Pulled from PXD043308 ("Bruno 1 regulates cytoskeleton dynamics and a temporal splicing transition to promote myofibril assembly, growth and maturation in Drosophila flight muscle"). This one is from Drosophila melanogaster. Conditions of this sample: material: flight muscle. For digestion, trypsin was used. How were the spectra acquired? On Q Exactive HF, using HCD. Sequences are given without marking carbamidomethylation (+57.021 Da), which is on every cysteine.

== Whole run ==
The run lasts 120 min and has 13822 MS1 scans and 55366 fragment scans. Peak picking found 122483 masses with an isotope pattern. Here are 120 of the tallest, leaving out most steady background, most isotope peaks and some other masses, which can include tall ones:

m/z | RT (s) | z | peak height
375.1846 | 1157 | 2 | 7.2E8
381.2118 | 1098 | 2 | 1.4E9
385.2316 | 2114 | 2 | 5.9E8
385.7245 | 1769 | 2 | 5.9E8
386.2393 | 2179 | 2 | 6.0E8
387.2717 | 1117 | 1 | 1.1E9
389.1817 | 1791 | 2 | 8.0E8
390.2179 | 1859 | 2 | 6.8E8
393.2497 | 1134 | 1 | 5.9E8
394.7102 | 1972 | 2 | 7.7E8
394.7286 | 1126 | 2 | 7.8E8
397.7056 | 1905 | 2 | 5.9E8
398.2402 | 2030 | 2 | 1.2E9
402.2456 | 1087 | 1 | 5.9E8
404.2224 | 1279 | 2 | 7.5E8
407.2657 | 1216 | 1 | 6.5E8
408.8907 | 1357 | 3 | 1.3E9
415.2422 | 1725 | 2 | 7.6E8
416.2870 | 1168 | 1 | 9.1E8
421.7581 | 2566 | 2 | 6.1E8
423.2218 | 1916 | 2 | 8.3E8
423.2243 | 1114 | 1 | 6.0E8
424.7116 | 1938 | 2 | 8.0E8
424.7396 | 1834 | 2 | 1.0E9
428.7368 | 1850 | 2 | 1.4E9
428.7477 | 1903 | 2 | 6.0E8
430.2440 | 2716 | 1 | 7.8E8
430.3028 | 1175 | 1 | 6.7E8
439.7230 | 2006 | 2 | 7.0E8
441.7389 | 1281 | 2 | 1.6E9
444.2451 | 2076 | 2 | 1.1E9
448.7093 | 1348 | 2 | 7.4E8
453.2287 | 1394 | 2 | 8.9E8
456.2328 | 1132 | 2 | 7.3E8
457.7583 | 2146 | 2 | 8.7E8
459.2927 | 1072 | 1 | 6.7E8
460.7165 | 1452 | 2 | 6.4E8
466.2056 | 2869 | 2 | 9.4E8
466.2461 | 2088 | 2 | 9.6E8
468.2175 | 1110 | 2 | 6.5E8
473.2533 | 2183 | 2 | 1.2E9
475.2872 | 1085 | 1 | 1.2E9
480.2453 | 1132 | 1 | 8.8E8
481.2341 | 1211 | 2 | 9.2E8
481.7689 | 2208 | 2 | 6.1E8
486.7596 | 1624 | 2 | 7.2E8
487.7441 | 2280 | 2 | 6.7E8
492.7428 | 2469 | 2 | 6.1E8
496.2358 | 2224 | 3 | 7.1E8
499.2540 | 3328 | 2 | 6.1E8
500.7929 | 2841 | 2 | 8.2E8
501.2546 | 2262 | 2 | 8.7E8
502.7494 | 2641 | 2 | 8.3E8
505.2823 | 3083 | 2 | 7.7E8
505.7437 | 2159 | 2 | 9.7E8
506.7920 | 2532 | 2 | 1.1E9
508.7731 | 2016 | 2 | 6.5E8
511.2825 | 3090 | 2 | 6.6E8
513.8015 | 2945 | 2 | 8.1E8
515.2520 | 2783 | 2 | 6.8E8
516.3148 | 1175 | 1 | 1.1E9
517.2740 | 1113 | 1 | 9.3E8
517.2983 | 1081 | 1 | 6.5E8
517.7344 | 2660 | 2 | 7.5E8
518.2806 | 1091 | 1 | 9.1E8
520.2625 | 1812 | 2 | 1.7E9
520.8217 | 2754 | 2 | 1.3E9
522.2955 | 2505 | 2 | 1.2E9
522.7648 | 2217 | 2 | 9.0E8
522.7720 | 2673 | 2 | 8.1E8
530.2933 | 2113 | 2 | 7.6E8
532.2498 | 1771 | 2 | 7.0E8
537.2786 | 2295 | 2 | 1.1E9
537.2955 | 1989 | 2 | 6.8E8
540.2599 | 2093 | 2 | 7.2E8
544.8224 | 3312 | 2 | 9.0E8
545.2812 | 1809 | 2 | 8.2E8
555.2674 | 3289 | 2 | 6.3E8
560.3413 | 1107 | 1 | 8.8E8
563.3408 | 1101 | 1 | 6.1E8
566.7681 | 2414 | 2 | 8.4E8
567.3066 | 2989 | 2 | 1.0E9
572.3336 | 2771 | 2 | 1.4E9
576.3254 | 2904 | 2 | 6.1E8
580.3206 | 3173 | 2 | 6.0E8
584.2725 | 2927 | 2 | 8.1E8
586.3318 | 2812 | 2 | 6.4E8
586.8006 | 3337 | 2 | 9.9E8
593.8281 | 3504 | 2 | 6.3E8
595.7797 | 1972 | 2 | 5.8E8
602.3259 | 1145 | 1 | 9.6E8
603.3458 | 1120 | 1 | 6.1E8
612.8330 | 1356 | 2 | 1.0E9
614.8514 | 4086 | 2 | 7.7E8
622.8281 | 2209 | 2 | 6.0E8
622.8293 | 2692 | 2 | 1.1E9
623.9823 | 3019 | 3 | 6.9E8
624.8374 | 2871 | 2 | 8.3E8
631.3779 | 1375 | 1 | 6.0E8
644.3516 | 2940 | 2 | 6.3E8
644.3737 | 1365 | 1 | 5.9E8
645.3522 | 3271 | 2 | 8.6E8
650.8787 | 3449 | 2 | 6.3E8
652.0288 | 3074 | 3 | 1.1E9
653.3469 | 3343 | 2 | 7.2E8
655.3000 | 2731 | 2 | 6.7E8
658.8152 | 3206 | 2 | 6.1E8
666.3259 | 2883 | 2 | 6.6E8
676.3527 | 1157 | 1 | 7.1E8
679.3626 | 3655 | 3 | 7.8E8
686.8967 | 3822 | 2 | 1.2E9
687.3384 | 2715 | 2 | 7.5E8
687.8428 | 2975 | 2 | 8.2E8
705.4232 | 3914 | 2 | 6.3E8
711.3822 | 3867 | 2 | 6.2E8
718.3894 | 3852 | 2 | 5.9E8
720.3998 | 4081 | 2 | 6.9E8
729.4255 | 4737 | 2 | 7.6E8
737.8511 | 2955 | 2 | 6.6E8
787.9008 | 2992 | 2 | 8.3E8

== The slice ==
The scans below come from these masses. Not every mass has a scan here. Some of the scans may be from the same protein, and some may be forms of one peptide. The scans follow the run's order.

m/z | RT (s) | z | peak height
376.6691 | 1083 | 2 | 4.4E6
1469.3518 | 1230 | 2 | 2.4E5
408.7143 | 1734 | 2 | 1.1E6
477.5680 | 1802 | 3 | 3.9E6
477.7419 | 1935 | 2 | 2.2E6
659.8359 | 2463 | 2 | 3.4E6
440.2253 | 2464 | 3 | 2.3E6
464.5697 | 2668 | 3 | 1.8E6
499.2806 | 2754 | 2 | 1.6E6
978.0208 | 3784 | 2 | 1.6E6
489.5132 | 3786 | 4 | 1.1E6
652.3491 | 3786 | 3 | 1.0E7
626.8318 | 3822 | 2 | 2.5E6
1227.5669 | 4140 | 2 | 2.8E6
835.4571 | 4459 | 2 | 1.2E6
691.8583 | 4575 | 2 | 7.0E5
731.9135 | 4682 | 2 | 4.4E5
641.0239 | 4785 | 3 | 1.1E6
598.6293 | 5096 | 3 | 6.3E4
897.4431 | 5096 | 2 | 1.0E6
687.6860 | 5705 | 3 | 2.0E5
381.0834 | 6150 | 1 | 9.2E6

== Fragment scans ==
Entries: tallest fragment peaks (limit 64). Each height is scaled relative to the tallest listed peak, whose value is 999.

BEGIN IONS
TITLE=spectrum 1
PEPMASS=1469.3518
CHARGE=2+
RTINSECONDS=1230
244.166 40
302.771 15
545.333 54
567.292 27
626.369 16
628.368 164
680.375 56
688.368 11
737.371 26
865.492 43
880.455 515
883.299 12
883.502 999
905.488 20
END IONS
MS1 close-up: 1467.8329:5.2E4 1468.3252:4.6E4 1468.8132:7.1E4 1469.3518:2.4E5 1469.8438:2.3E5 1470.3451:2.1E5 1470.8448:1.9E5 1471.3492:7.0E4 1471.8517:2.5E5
Peak assignments: nothing assigned
Possible identities: none found

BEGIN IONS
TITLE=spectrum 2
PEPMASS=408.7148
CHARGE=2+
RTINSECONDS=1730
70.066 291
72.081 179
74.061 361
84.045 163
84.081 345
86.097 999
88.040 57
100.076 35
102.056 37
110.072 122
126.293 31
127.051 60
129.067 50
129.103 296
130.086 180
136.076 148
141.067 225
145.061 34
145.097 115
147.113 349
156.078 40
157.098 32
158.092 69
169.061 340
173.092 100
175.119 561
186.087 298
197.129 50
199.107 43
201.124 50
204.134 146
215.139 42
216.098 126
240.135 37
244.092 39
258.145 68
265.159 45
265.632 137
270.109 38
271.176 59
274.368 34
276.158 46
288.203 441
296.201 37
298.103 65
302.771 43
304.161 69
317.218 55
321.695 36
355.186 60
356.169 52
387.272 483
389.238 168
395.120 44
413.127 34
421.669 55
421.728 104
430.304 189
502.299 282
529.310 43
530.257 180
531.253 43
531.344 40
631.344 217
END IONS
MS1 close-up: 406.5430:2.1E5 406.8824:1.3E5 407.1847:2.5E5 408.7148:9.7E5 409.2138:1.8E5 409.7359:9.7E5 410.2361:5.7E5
Peak assignments: 175.12: y1 +R, 288.20: y2 +L, 387.27: y3 +V, 502.30: y4 +D, 631.34: y5 +E, 186.09: b2 +AN, 271.18: y2-NH3, 169.06: b2-NH3, 298.10: b3-NH3, 413.13: b4-NH3, 158.09: a2, 216.10: internal NE-CO, 244.09: internal NE, 72.08: Imm-V, 84.05: Imm-E-H2O, 86.10: Imm-L/I, 88.04: Imm-D, 102.06: Imm-E
Possible identities:
1) ANEDVLR	firm

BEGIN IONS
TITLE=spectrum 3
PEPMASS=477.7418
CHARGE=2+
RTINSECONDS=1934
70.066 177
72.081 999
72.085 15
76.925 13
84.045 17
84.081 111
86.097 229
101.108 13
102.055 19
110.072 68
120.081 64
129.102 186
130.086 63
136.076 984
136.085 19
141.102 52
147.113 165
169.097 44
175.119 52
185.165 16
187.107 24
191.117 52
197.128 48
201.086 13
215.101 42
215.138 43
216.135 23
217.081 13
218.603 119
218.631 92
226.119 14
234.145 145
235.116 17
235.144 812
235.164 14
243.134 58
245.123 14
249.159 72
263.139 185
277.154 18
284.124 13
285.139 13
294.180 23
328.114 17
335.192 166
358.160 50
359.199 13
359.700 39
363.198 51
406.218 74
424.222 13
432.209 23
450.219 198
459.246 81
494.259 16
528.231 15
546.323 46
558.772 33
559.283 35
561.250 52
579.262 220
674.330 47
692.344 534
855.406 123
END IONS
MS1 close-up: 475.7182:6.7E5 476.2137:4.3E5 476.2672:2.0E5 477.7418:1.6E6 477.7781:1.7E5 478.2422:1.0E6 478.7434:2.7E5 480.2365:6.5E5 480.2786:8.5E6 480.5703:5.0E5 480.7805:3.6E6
Peak assignments: 147.11: y1 +K, 234.15: y2 +S, 335.19: y3 +T, 450.22: y4 +D, 579.26: y5 +E, 692.34: y6 +L, 855.41: y7 +Y, 263.14: b2 +VY, 129.10: y1-H2O, 130.09: y1-NH3, 216.14: y2-H2O, 432.21: y4-H2O, 561.25: y5-H2O, 674.33: y6-H2O, 235.14: a2, 215.14: internal LE-CO, 217.08: internal DT, 243.13: internal LE, 249.16: internal YL-CO, 277.15: internal YL, 358.16: internal LED, 72.08: Imm-V, 84.05: Imm-E-H2O, 84.08: Imm-K-NH3, 86.10: Imm-L/I, 101.11: Imm-K, 102.06: Imm-E, 136.08: Imm-Y
Possible identities:
1) VYLEDTSK	firm

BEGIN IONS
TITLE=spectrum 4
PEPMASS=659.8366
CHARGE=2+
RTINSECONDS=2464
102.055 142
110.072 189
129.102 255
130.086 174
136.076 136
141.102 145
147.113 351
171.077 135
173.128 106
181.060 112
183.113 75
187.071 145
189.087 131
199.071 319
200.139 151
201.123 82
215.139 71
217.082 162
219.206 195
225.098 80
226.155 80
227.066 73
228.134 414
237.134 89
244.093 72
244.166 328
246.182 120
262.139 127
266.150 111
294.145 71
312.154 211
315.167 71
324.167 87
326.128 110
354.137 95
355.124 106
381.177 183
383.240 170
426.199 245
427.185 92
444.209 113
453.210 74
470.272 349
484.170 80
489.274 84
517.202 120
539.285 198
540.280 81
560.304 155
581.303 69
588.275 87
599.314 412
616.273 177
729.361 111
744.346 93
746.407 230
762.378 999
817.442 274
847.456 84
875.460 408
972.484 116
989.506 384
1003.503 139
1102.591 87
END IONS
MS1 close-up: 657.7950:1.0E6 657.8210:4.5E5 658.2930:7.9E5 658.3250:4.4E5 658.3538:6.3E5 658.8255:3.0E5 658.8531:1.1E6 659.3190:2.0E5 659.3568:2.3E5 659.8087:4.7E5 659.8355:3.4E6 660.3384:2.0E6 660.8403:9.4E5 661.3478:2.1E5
Peak assignments: 147.11: y1 +K, 246.18: y2 +V, 383.24: y3 +H, 470.27: y4 +S, 599.31: y5 +E, 762.38: y6 +Y, 875.46: y7 +L, 989.51: y8 +N, 1102.59: y9 +L, 217.08: b2 +ES, 444.21: b4 +LN, 129.10: y1-H2O, 130.09: y1-NH3, 581.30: y5-H2O, 972.48: y8-NH3, 199.07: b2-H2O, 312.15: b3-H2O, 426.20: b4-H2O, 427.19: b4-NH3, 539.29: b5-H2O, 102.06: a1, 189.09: a2, 173.13: internal SL-CO, 183.11: internal SL-H2O, 200.14: internal LN-CO, 201.12: internal SL, 225.10: internal SH, 228.13: internal LN, 237.13: internal HV, 315.17: internal SLN, 324.17: internal SHV, 453.21: internal ESHV, 517.20: internal YESH, 110.07: Imm-H, 136.08: Imm-Y
Possible identities:
1) ESLNLYESHVK	firm

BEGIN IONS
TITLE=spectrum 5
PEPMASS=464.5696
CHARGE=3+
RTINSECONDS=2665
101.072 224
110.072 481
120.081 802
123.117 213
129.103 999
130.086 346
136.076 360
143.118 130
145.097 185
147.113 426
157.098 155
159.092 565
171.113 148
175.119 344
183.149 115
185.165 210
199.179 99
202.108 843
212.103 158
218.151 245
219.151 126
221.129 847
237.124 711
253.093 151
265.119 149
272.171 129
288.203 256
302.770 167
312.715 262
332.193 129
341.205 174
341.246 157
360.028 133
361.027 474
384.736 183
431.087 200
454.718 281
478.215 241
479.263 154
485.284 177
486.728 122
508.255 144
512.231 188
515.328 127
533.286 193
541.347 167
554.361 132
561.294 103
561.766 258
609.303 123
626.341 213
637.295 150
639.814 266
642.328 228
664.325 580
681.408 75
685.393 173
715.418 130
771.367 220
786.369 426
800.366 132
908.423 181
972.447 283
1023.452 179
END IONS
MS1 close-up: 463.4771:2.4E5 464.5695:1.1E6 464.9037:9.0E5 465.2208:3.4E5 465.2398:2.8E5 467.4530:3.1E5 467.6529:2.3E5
Peak assignments: 147.11: y1 +K, 218.15: y2 +A, 332.19: y3 +N, 479.26: y4 +F, 642.33: y5 +Y, 771.37: y6 +E, 908.42: y7 +H, 454.72: y7 2+, 1023.45: y8 +D, 512.23: y8 2+, 561.77: y9 2+ +V, 639.81: y11 2+ +GV, 171.11: b2 +IG, 129.10: y1-H2O, 130.09: y1-NH3, 143.12: a2, 110.07: Imm-H, 120.08: Imm-F, 136.08: Imm-Y
Possible identities:
1) IGVVDHEYFNAK	firm

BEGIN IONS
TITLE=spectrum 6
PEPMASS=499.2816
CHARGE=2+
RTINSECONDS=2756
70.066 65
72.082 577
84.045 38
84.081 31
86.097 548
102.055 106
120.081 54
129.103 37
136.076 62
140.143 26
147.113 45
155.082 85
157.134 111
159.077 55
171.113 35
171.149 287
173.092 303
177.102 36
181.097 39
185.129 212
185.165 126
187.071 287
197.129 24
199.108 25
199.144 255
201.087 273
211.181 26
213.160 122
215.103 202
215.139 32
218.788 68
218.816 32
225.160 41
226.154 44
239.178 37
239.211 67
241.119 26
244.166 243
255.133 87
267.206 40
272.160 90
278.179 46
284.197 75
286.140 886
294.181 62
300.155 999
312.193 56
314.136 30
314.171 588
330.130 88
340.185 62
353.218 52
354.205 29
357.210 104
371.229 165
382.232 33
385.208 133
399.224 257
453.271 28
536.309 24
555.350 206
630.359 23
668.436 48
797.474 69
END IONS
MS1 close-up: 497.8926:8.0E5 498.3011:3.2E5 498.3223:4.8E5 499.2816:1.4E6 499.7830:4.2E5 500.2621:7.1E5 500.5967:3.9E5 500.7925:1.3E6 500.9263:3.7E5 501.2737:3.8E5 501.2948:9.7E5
Peak assignments: 147.11: y1 +K, 244.17: y2 +P, 555.35: y5 +PTL, 278.18: y5 2+, 668.44: y6 +L, 797.47: y7 +E, 201.09: b2 +AE, 330.13: b3 +E, 129.10: y1-H2O, 226.15: y2-H2O, 173.09: a2, 294.18: internal LPT-H2O, 312.19: internal LPT, 340.19: internal ELP, 70.07: Imm-P, 84.05: Imm-E-H2O, 84.08: Imm-K-NH3, 86.10: Imm-L/I, 102.06: Imm-E
Possible identities:
1) AEELPTLPK	firm

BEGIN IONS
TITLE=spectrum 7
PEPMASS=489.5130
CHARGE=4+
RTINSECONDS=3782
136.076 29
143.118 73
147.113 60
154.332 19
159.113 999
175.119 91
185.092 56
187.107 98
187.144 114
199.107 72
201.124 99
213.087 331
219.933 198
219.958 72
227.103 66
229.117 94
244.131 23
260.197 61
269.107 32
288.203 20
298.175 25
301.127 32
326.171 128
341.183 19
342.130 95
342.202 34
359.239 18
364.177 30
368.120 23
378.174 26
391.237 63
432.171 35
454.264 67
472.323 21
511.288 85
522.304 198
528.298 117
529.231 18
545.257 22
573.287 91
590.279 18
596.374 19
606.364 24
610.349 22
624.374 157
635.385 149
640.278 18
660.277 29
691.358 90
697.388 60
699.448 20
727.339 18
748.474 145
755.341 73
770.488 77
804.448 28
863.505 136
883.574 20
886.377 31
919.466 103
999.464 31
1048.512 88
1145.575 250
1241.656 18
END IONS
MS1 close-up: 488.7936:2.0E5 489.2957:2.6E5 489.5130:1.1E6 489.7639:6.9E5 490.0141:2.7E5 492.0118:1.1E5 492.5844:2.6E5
Peak assignments: 147.11: y1 +K, 260.20: y2 +I, 391.24: y3 +M, 528.30: y4 +H, 691.36: y5 +Y, 804.45: y6 +L, 919.47: y7 +D, 1048.51: y8 +E, 1145.58: y9 +P, 573.29: y9 2+, 187.11: b2 +SV, 244.13: b3 +G, 697.39: b7, 454.26: b9 2+ +IP, 159.11: a2, 185.09: internal PD-CO, 199.11: internal PE-CO, 201.12: internal DI-CO, 213.09: internal PD, 227.10: internal PE, 229.12: internal DI, 269.11: internal HM, 301.13: internal YH, 326.17: internal PDI, 341.18: internal KPD, 342.13: internal PED, 432.17: internal YHM, 545.26: internal LYHM, 755.34: internal PEDLYH, 136.08: Imm-Y
Possible identities:
1) SVGLKPDIPEDLYHMIK	firm

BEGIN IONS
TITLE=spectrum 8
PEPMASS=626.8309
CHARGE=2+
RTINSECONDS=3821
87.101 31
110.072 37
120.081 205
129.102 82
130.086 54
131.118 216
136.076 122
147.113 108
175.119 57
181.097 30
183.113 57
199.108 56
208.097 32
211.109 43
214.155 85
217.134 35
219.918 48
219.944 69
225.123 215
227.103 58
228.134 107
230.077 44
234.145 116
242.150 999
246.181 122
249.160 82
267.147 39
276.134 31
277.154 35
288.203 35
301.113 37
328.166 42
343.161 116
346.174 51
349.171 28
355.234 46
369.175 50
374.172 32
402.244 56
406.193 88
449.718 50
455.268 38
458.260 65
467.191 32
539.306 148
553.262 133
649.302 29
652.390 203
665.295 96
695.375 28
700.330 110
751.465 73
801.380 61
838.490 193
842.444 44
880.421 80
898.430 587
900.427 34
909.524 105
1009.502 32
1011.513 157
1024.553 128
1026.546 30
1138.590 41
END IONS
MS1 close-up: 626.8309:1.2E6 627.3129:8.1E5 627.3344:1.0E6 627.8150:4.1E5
Peak assignments: 147.11: y1 +K, 234.15: y2 +S, 349.17: y3 +D, 406.19: y4 +G, 553.26: y5 +F, 700.33: y6 +F, 801.38: y7 +T, 898.43: y8 +P, 449.72: y8 2+, 1011.51: y9 +I, 242.15: b2 +IQ, 355.23: b3 +I, 129.10: y1-H2O, 130.09: y1-NH3, 880.42: y8-H2O, 225.12: b2-NH3, 214.16: a2, 181.10: internal PT-H2O, 199.11: internal PT, 328.17: internal PTF-H2O, 346.17: internal PTF, 467.19: internal FFGD, 665.30: internal PTFFGD, 120.08: Imm-F
Possible identities:
1) IQIPTFFGDSK	firm
Probable second peptide in the scan: FPEFQFPDVK, charge 2, m/z 627.31; its peaks: 246.18: y2, 374.17: b3, 458.26: y4, 649.30: b5, 1009.50: y8

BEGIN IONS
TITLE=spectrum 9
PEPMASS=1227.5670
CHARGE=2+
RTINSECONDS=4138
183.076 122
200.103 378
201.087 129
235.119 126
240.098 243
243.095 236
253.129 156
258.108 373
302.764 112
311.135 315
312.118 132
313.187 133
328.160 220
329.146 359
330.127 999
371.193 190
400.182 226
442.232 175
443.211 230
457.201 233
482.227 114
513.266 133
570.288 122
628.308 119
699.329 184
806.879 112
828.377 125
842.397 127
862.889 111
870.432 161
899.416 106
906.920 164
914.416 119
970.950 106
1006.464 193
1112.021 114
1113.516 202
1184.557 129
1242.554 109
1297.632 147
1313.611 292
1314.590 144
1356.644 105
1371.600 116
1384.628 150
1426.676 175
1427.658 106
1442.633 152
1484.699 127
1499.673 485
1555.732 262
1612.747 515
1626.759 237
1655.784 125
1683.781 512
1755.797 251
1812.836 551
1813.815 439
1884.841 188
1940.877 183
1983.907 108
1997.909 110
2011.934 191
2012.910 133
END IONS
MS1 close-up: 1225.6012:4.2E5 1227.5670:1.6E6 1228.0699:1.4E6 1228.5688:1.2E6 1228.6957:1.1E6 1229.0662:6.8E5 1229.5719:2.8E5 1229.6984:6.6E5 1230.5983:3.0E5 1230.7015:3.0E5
Peak assignments: nothing assigned
Possible identities: no reliable match

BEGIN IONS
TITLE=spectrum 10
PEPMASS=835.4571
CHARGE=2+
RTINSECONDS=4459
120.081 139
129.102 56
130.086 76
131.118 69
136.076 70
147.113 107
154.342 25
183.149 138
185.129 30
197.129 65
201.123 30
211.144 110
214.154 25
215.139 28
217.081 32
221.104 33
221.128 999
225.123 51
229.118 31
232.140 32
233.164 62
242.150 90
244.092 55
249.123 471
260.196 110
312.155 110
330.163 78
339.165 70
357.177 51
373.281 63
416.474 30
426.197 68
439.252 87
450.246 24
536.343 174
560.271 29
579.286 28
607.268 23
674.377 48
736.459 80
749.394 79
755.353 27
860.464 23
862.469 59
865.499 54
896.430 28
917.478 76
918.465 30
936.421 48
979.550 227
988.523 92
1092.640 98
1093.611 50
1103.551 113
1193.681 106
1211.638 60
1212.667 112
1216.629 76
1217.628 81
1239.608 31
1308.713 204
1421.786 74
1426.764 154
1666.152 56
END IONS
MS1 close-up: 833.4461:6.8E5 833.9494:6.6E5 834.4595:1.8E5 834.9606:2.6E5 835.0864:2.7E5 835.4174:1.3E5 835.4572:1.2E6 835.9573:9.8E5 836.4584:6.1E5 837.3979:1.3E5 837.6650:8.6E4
Peak assignments: 147.11: y1 +K, 260.20: y2 +I, 373.28: y3 +I, 536.34: y4 +Y, 736.46: y6 +SI, 865.50: y7 +E, 979.55: y8 +N, 1193.68: y10 +TI, 1308.71: y11 +D, 1421.79: y12 +I, 249.12: b2 +TF, 129.10: y1-H2O, 130.09: y1-NH3, 560.27: b5-H2O, 221.13: a2, 197.13: internal TI-H2O, 201.12: internal SI, 215.14: internal TI, 217.08: internal DT, 229.12: internal ID, 244.09: internal NE, 312.16: internal IDT-H2O, 330.16: internal IDT, 339.17: internal INE-H2O, 357.18: internal INE, 120.08: Imm-F, 136.08: Imm-Y
Possible identities:
1) TFIDTINESIYIIK	firm

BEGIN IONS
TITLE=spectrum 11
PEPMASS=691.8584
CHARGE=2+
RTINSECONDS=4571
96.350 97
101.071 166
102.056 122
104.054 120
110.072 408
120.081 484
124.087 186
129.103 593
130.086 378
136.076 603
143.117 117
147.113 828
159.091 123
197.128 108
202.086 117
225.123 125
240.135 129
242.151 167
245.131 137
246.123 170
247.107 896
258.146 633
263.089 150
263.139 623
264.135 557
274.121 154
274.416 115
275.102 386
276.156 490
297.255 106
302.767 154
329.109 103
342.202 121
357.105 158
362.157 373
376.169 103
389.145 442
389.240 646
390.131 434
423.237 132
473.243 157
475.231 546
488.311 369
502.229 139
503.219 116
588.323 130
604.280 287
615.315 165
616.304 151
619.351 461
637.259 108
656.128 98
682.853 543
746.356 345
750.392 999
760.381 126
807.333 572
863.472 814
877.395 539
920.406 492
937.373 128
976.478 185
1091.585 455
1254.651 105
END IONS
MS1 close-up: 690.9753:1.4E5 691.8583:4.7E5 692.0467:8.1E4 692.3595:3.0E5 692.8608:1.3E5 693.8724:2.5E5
Peak assignments: 147.11: y1 +K, 276.16: y2 +E, 389.24: y3 +L, 488.31: y4 +V, 619.35: y5 +M, 750.39: y6 +M, 863.47: y7 +I, 1091.59: y9 +DL, 1254.65: y10 +Y, 129.10: y1-H2O, 130.09: y1-NH3, 258.15: y2-H2O, 423.24: y7-H2O 2+, 274.12: b2-H2O, 275.10: b2-NH3, 389.15: b3-H2O, 390.13: b3-NH3, 502.23: b4-H2O, 503.22: b4-NH3, 615.32: b5-H2O, 616.30: b5-NH3, 746.36: b6-H2O, 877.40: b7-H2O, 101.07: a1, 264.14: a2, 682.85: precursor-H2O 2+, 245.13: internal IM, 263.09: internal MM, 342.20: internal DLI, 362.16: internal MMV, 473.24: internal DLIM, 102.06: Imm-E, 104.05: Imm-M, 136.08: Imm-Y
Possible identities:
1) QYDLIMMVLEK	firm

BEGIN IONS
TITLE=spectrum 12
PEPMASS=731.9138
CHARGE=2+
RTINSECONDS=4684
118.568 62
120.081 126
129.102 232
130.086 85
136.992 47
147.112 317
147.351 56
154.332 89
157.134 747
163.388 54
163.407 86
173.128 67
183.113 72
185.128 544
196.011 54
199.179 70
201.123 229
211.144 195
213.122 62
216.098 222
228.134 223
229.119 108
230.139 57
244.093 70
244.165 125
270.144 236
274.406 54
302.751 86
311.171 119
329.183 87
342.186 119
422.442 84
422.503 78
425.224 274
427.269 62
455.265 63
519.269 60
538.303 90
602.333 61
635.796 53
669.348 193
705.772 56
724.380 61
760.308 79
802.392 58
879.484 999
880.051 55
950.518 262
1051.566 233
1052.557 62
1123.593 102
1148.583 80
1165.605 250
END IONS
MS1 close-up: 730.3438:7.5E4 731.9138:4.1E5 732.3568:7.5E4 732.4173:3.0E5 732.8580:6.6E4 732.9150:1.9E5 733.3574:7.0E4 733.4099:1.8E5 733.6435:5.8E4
Peak assignments: 147.11: y1 +K, 425.22: y3 +FM, 538.30: y4 +I, 669.35: y5 +M, 879.48: y7 +PL, 950.52: y8 +A, 1051.57: y9 +T, 1165.61: y10 +N, 185.13: b2 +AL, 129.10: y1-H2O, 130.09: y1-NH3, 1148.58: y10-NH3, 157.13: a2, 211.14: internal PL, 216.10: internal NT, 228.13: internal IN, 270.14: internal TAP, 311.17: internal INT-H2O, 329.18: internal INT, 342.19: internal PLM, 455.27: internal PLMI, 602.33: internal PLMIF, 120.08: Imm-F
Possible identities:
1) ALINTAPLMIFMK	firm

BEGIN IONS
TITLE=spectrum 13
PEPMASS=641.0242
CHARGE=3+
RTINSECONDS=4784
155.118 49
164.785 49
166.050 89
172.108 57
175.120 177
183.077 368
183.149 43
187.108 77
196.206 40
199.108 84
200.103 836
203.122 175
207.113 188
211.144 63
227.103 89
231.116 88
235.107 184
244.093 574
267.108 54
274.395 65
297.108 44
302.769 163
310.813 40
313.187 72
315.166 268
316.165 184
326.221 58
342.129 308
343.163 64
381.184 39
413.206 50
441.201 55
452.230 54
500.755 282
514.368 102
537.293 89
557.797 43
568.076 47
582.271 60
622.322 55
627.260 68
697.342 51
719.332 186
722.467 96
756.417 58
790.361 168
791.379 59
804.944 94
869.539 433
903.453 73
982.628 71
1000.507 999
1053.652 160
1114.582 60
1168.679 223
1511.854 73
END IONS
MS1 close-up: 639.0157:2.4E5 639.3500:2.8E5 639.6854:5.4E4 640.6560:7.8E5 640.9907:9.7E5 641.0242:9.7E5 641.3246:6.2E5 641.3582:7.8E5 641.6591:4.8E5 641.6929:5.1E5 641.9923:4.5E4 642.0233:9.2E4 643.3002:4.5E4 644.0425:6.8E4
Peak assignments: 175.12: y1 +R, 514.37: y4 +IIL, 326.22: y5 2+ +H, 722.47: y6 +A, 869.54: y7 +F, 982.63: y8 +I, 1053.65: y9 +A, 1168.68: y10 +D, 756.42: y13 2+ +EDV, 804.94: y14 2+ +P, 200.10: b2 +AQ, 313.19: b3 +L, 183.08: b2-NH3, 172.11: a2, 342.13: internal PED, 441.20: internal PEDV, 627.26: internal PEDVDA
Possible identities:
1) AQLPEDVDAIFAHIILR	firm
Probable second peptide in the scan: AGDVMVSFLPLAHMFER, charge 3, m/z 640.66; its peaks: 244.09: b3, 343.16: b4, 582.27: y4, 719.33: y5, 903.45: y7, 1000.51: y8

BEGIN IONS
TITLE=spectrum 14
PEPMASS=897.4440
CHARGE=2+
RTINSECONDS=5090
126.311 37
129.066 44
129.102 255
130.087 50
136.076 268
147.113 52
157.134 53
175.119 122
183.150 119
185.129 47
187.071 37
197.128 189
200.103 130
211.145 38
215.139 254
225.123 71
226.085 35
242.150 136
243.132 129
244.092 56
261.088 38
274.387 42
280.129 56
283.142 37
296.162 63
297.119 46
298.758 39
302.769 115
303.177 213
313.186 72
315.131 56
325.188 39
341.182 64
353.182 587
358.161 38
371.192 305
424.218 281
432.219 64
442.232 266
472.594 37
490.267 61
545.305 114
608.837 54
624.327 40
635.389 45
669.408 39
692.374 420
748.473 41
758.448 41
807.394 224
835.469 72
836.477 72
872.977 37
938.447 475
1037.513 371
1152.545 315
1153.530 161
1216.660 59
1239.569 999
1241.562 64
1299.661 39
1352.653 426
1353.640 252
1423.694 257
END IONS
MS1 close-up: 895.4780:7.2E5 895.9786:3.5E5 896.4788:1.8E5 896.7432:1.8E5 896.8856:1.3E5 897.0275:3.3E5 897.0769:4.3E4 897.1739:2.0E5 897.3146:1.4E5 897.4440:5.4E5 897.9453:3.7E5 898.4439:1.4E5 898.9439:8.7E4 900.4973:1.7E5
Peak assignments: 175.12: y1 +R, 303.18: y2 +Q, 432.22: y3 +E, 545.31: y4 +L, 692.37: y5 +F, 807.39: y6 +D, 938.45: y7 +M, 1037.51: y8 +V, 1152.55: y9 +D, 1239.57: y10 +S, 1352.65: y11 +L, 1423.69: y12 +A, 243.13: b2 +EI, 371.19: b3 +Q, 442.23: b4 +A, 225.12: b2-H2O, 353.18: b3-H2O, 424.22: b4-H2O, 624.33: b6-H2O, 215.14: a2, 157.13: internal AL-CO, 185.13: internal AL, 200.10: internal QA, 242.15: internal IQ, 313.19: internal IQA
Possible identities:
1) EIQALSDVMDFLEQR	firm

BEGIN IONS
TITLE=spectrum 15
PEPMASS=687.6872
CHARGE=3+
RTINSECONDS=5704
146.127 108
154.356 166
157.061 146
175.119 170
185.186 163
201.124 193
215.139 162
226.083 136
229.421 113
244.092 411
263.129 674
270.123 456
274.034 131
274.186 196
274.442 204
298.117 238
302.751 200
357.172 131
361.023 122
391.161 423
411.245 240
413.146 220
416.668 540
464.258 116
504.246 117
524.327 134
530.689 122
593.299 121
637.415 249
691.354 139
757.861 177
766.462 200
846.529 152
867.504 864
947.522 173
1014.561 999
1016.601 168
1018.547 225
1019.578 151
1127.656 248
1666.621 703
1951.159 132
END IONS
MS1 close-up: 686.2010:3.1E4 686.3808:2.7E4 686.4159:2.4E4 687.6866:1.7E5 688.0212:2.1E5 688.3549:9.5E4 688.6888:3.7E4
Peak assignments: 175.12: y1 +R, 274.19: y2 +V, 411.25: y3 +H, 524.33: y4 +I, 637.42: y5 +L, 766.46: y6 +E, 867.50: y7 +T, 1014.56: y8 +F, 1127.66: y9 +L, 298.12: b2-H2O, 413.15: b3-H2O, 391.16: internal FNE, 504.25: internal LFNE
Possible identities:
1) EWDLFNELFTELIHVR	firm

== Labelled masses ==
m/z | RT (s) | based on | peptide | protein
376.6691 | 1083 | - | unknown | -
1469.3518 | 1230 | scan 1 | unknown | -
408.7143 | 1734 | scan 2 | ANEDVLR | Ogdh1
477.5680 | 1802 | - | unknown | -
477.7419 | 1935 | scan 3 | VYLEDTSK | ORF
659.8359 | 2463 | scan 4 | ESLNLYESHVK | ORF
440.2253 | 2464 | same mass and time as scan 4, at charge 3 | ESLNLYESHVK | ORF
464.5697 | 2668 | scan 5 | IGVVDHEYFNAK | ORF
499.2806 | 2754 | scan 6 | AEELPTLPK | ORF
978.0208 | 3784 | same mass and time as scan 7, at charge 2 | SVGLKPDIPEDLYHMIK | RpS13
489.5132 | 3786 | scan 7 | SVGLKPDIPEDLYHMIK | RpS13
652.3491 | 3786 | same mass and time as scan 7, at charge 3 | SVGLKPDIPEDLYHMIK | RpS13
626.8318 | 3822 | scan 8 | IQIPTFFGDSK | ORF
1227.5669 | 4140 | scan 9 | unknown | -
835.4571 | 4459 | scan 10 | TFIDTINESIYIIK | ORF
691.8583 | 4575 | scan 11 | QYDLIMMVLEK | ORF
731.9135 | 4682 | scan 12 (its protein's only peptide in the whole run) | ALINTAPLMIFMK | Grx3 (rests on one peptide)
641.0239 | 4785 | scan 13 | AQLPEDVDAIFAHIILR | ORF
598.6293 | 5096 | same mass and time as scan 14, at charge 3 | EIQALSDVMDFLEQR | ORF
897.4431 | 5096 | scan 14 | EIQALSDVMDFLEQR | ORF
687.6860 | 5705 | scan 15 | EWDLFNELFTELIHVR | ORF
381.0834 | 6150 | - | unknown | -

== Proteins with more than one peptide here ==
- Scans 3, 4, 5, 6, 8, 10, 11, 13, 14 and 15: 10 peptides of ORF (ORF, Q8I7Q1). These scans cover residues 54-76, 142-149, 225-260, 336-349, 352-368, 373-383 and 387-401 of its 2360 residues.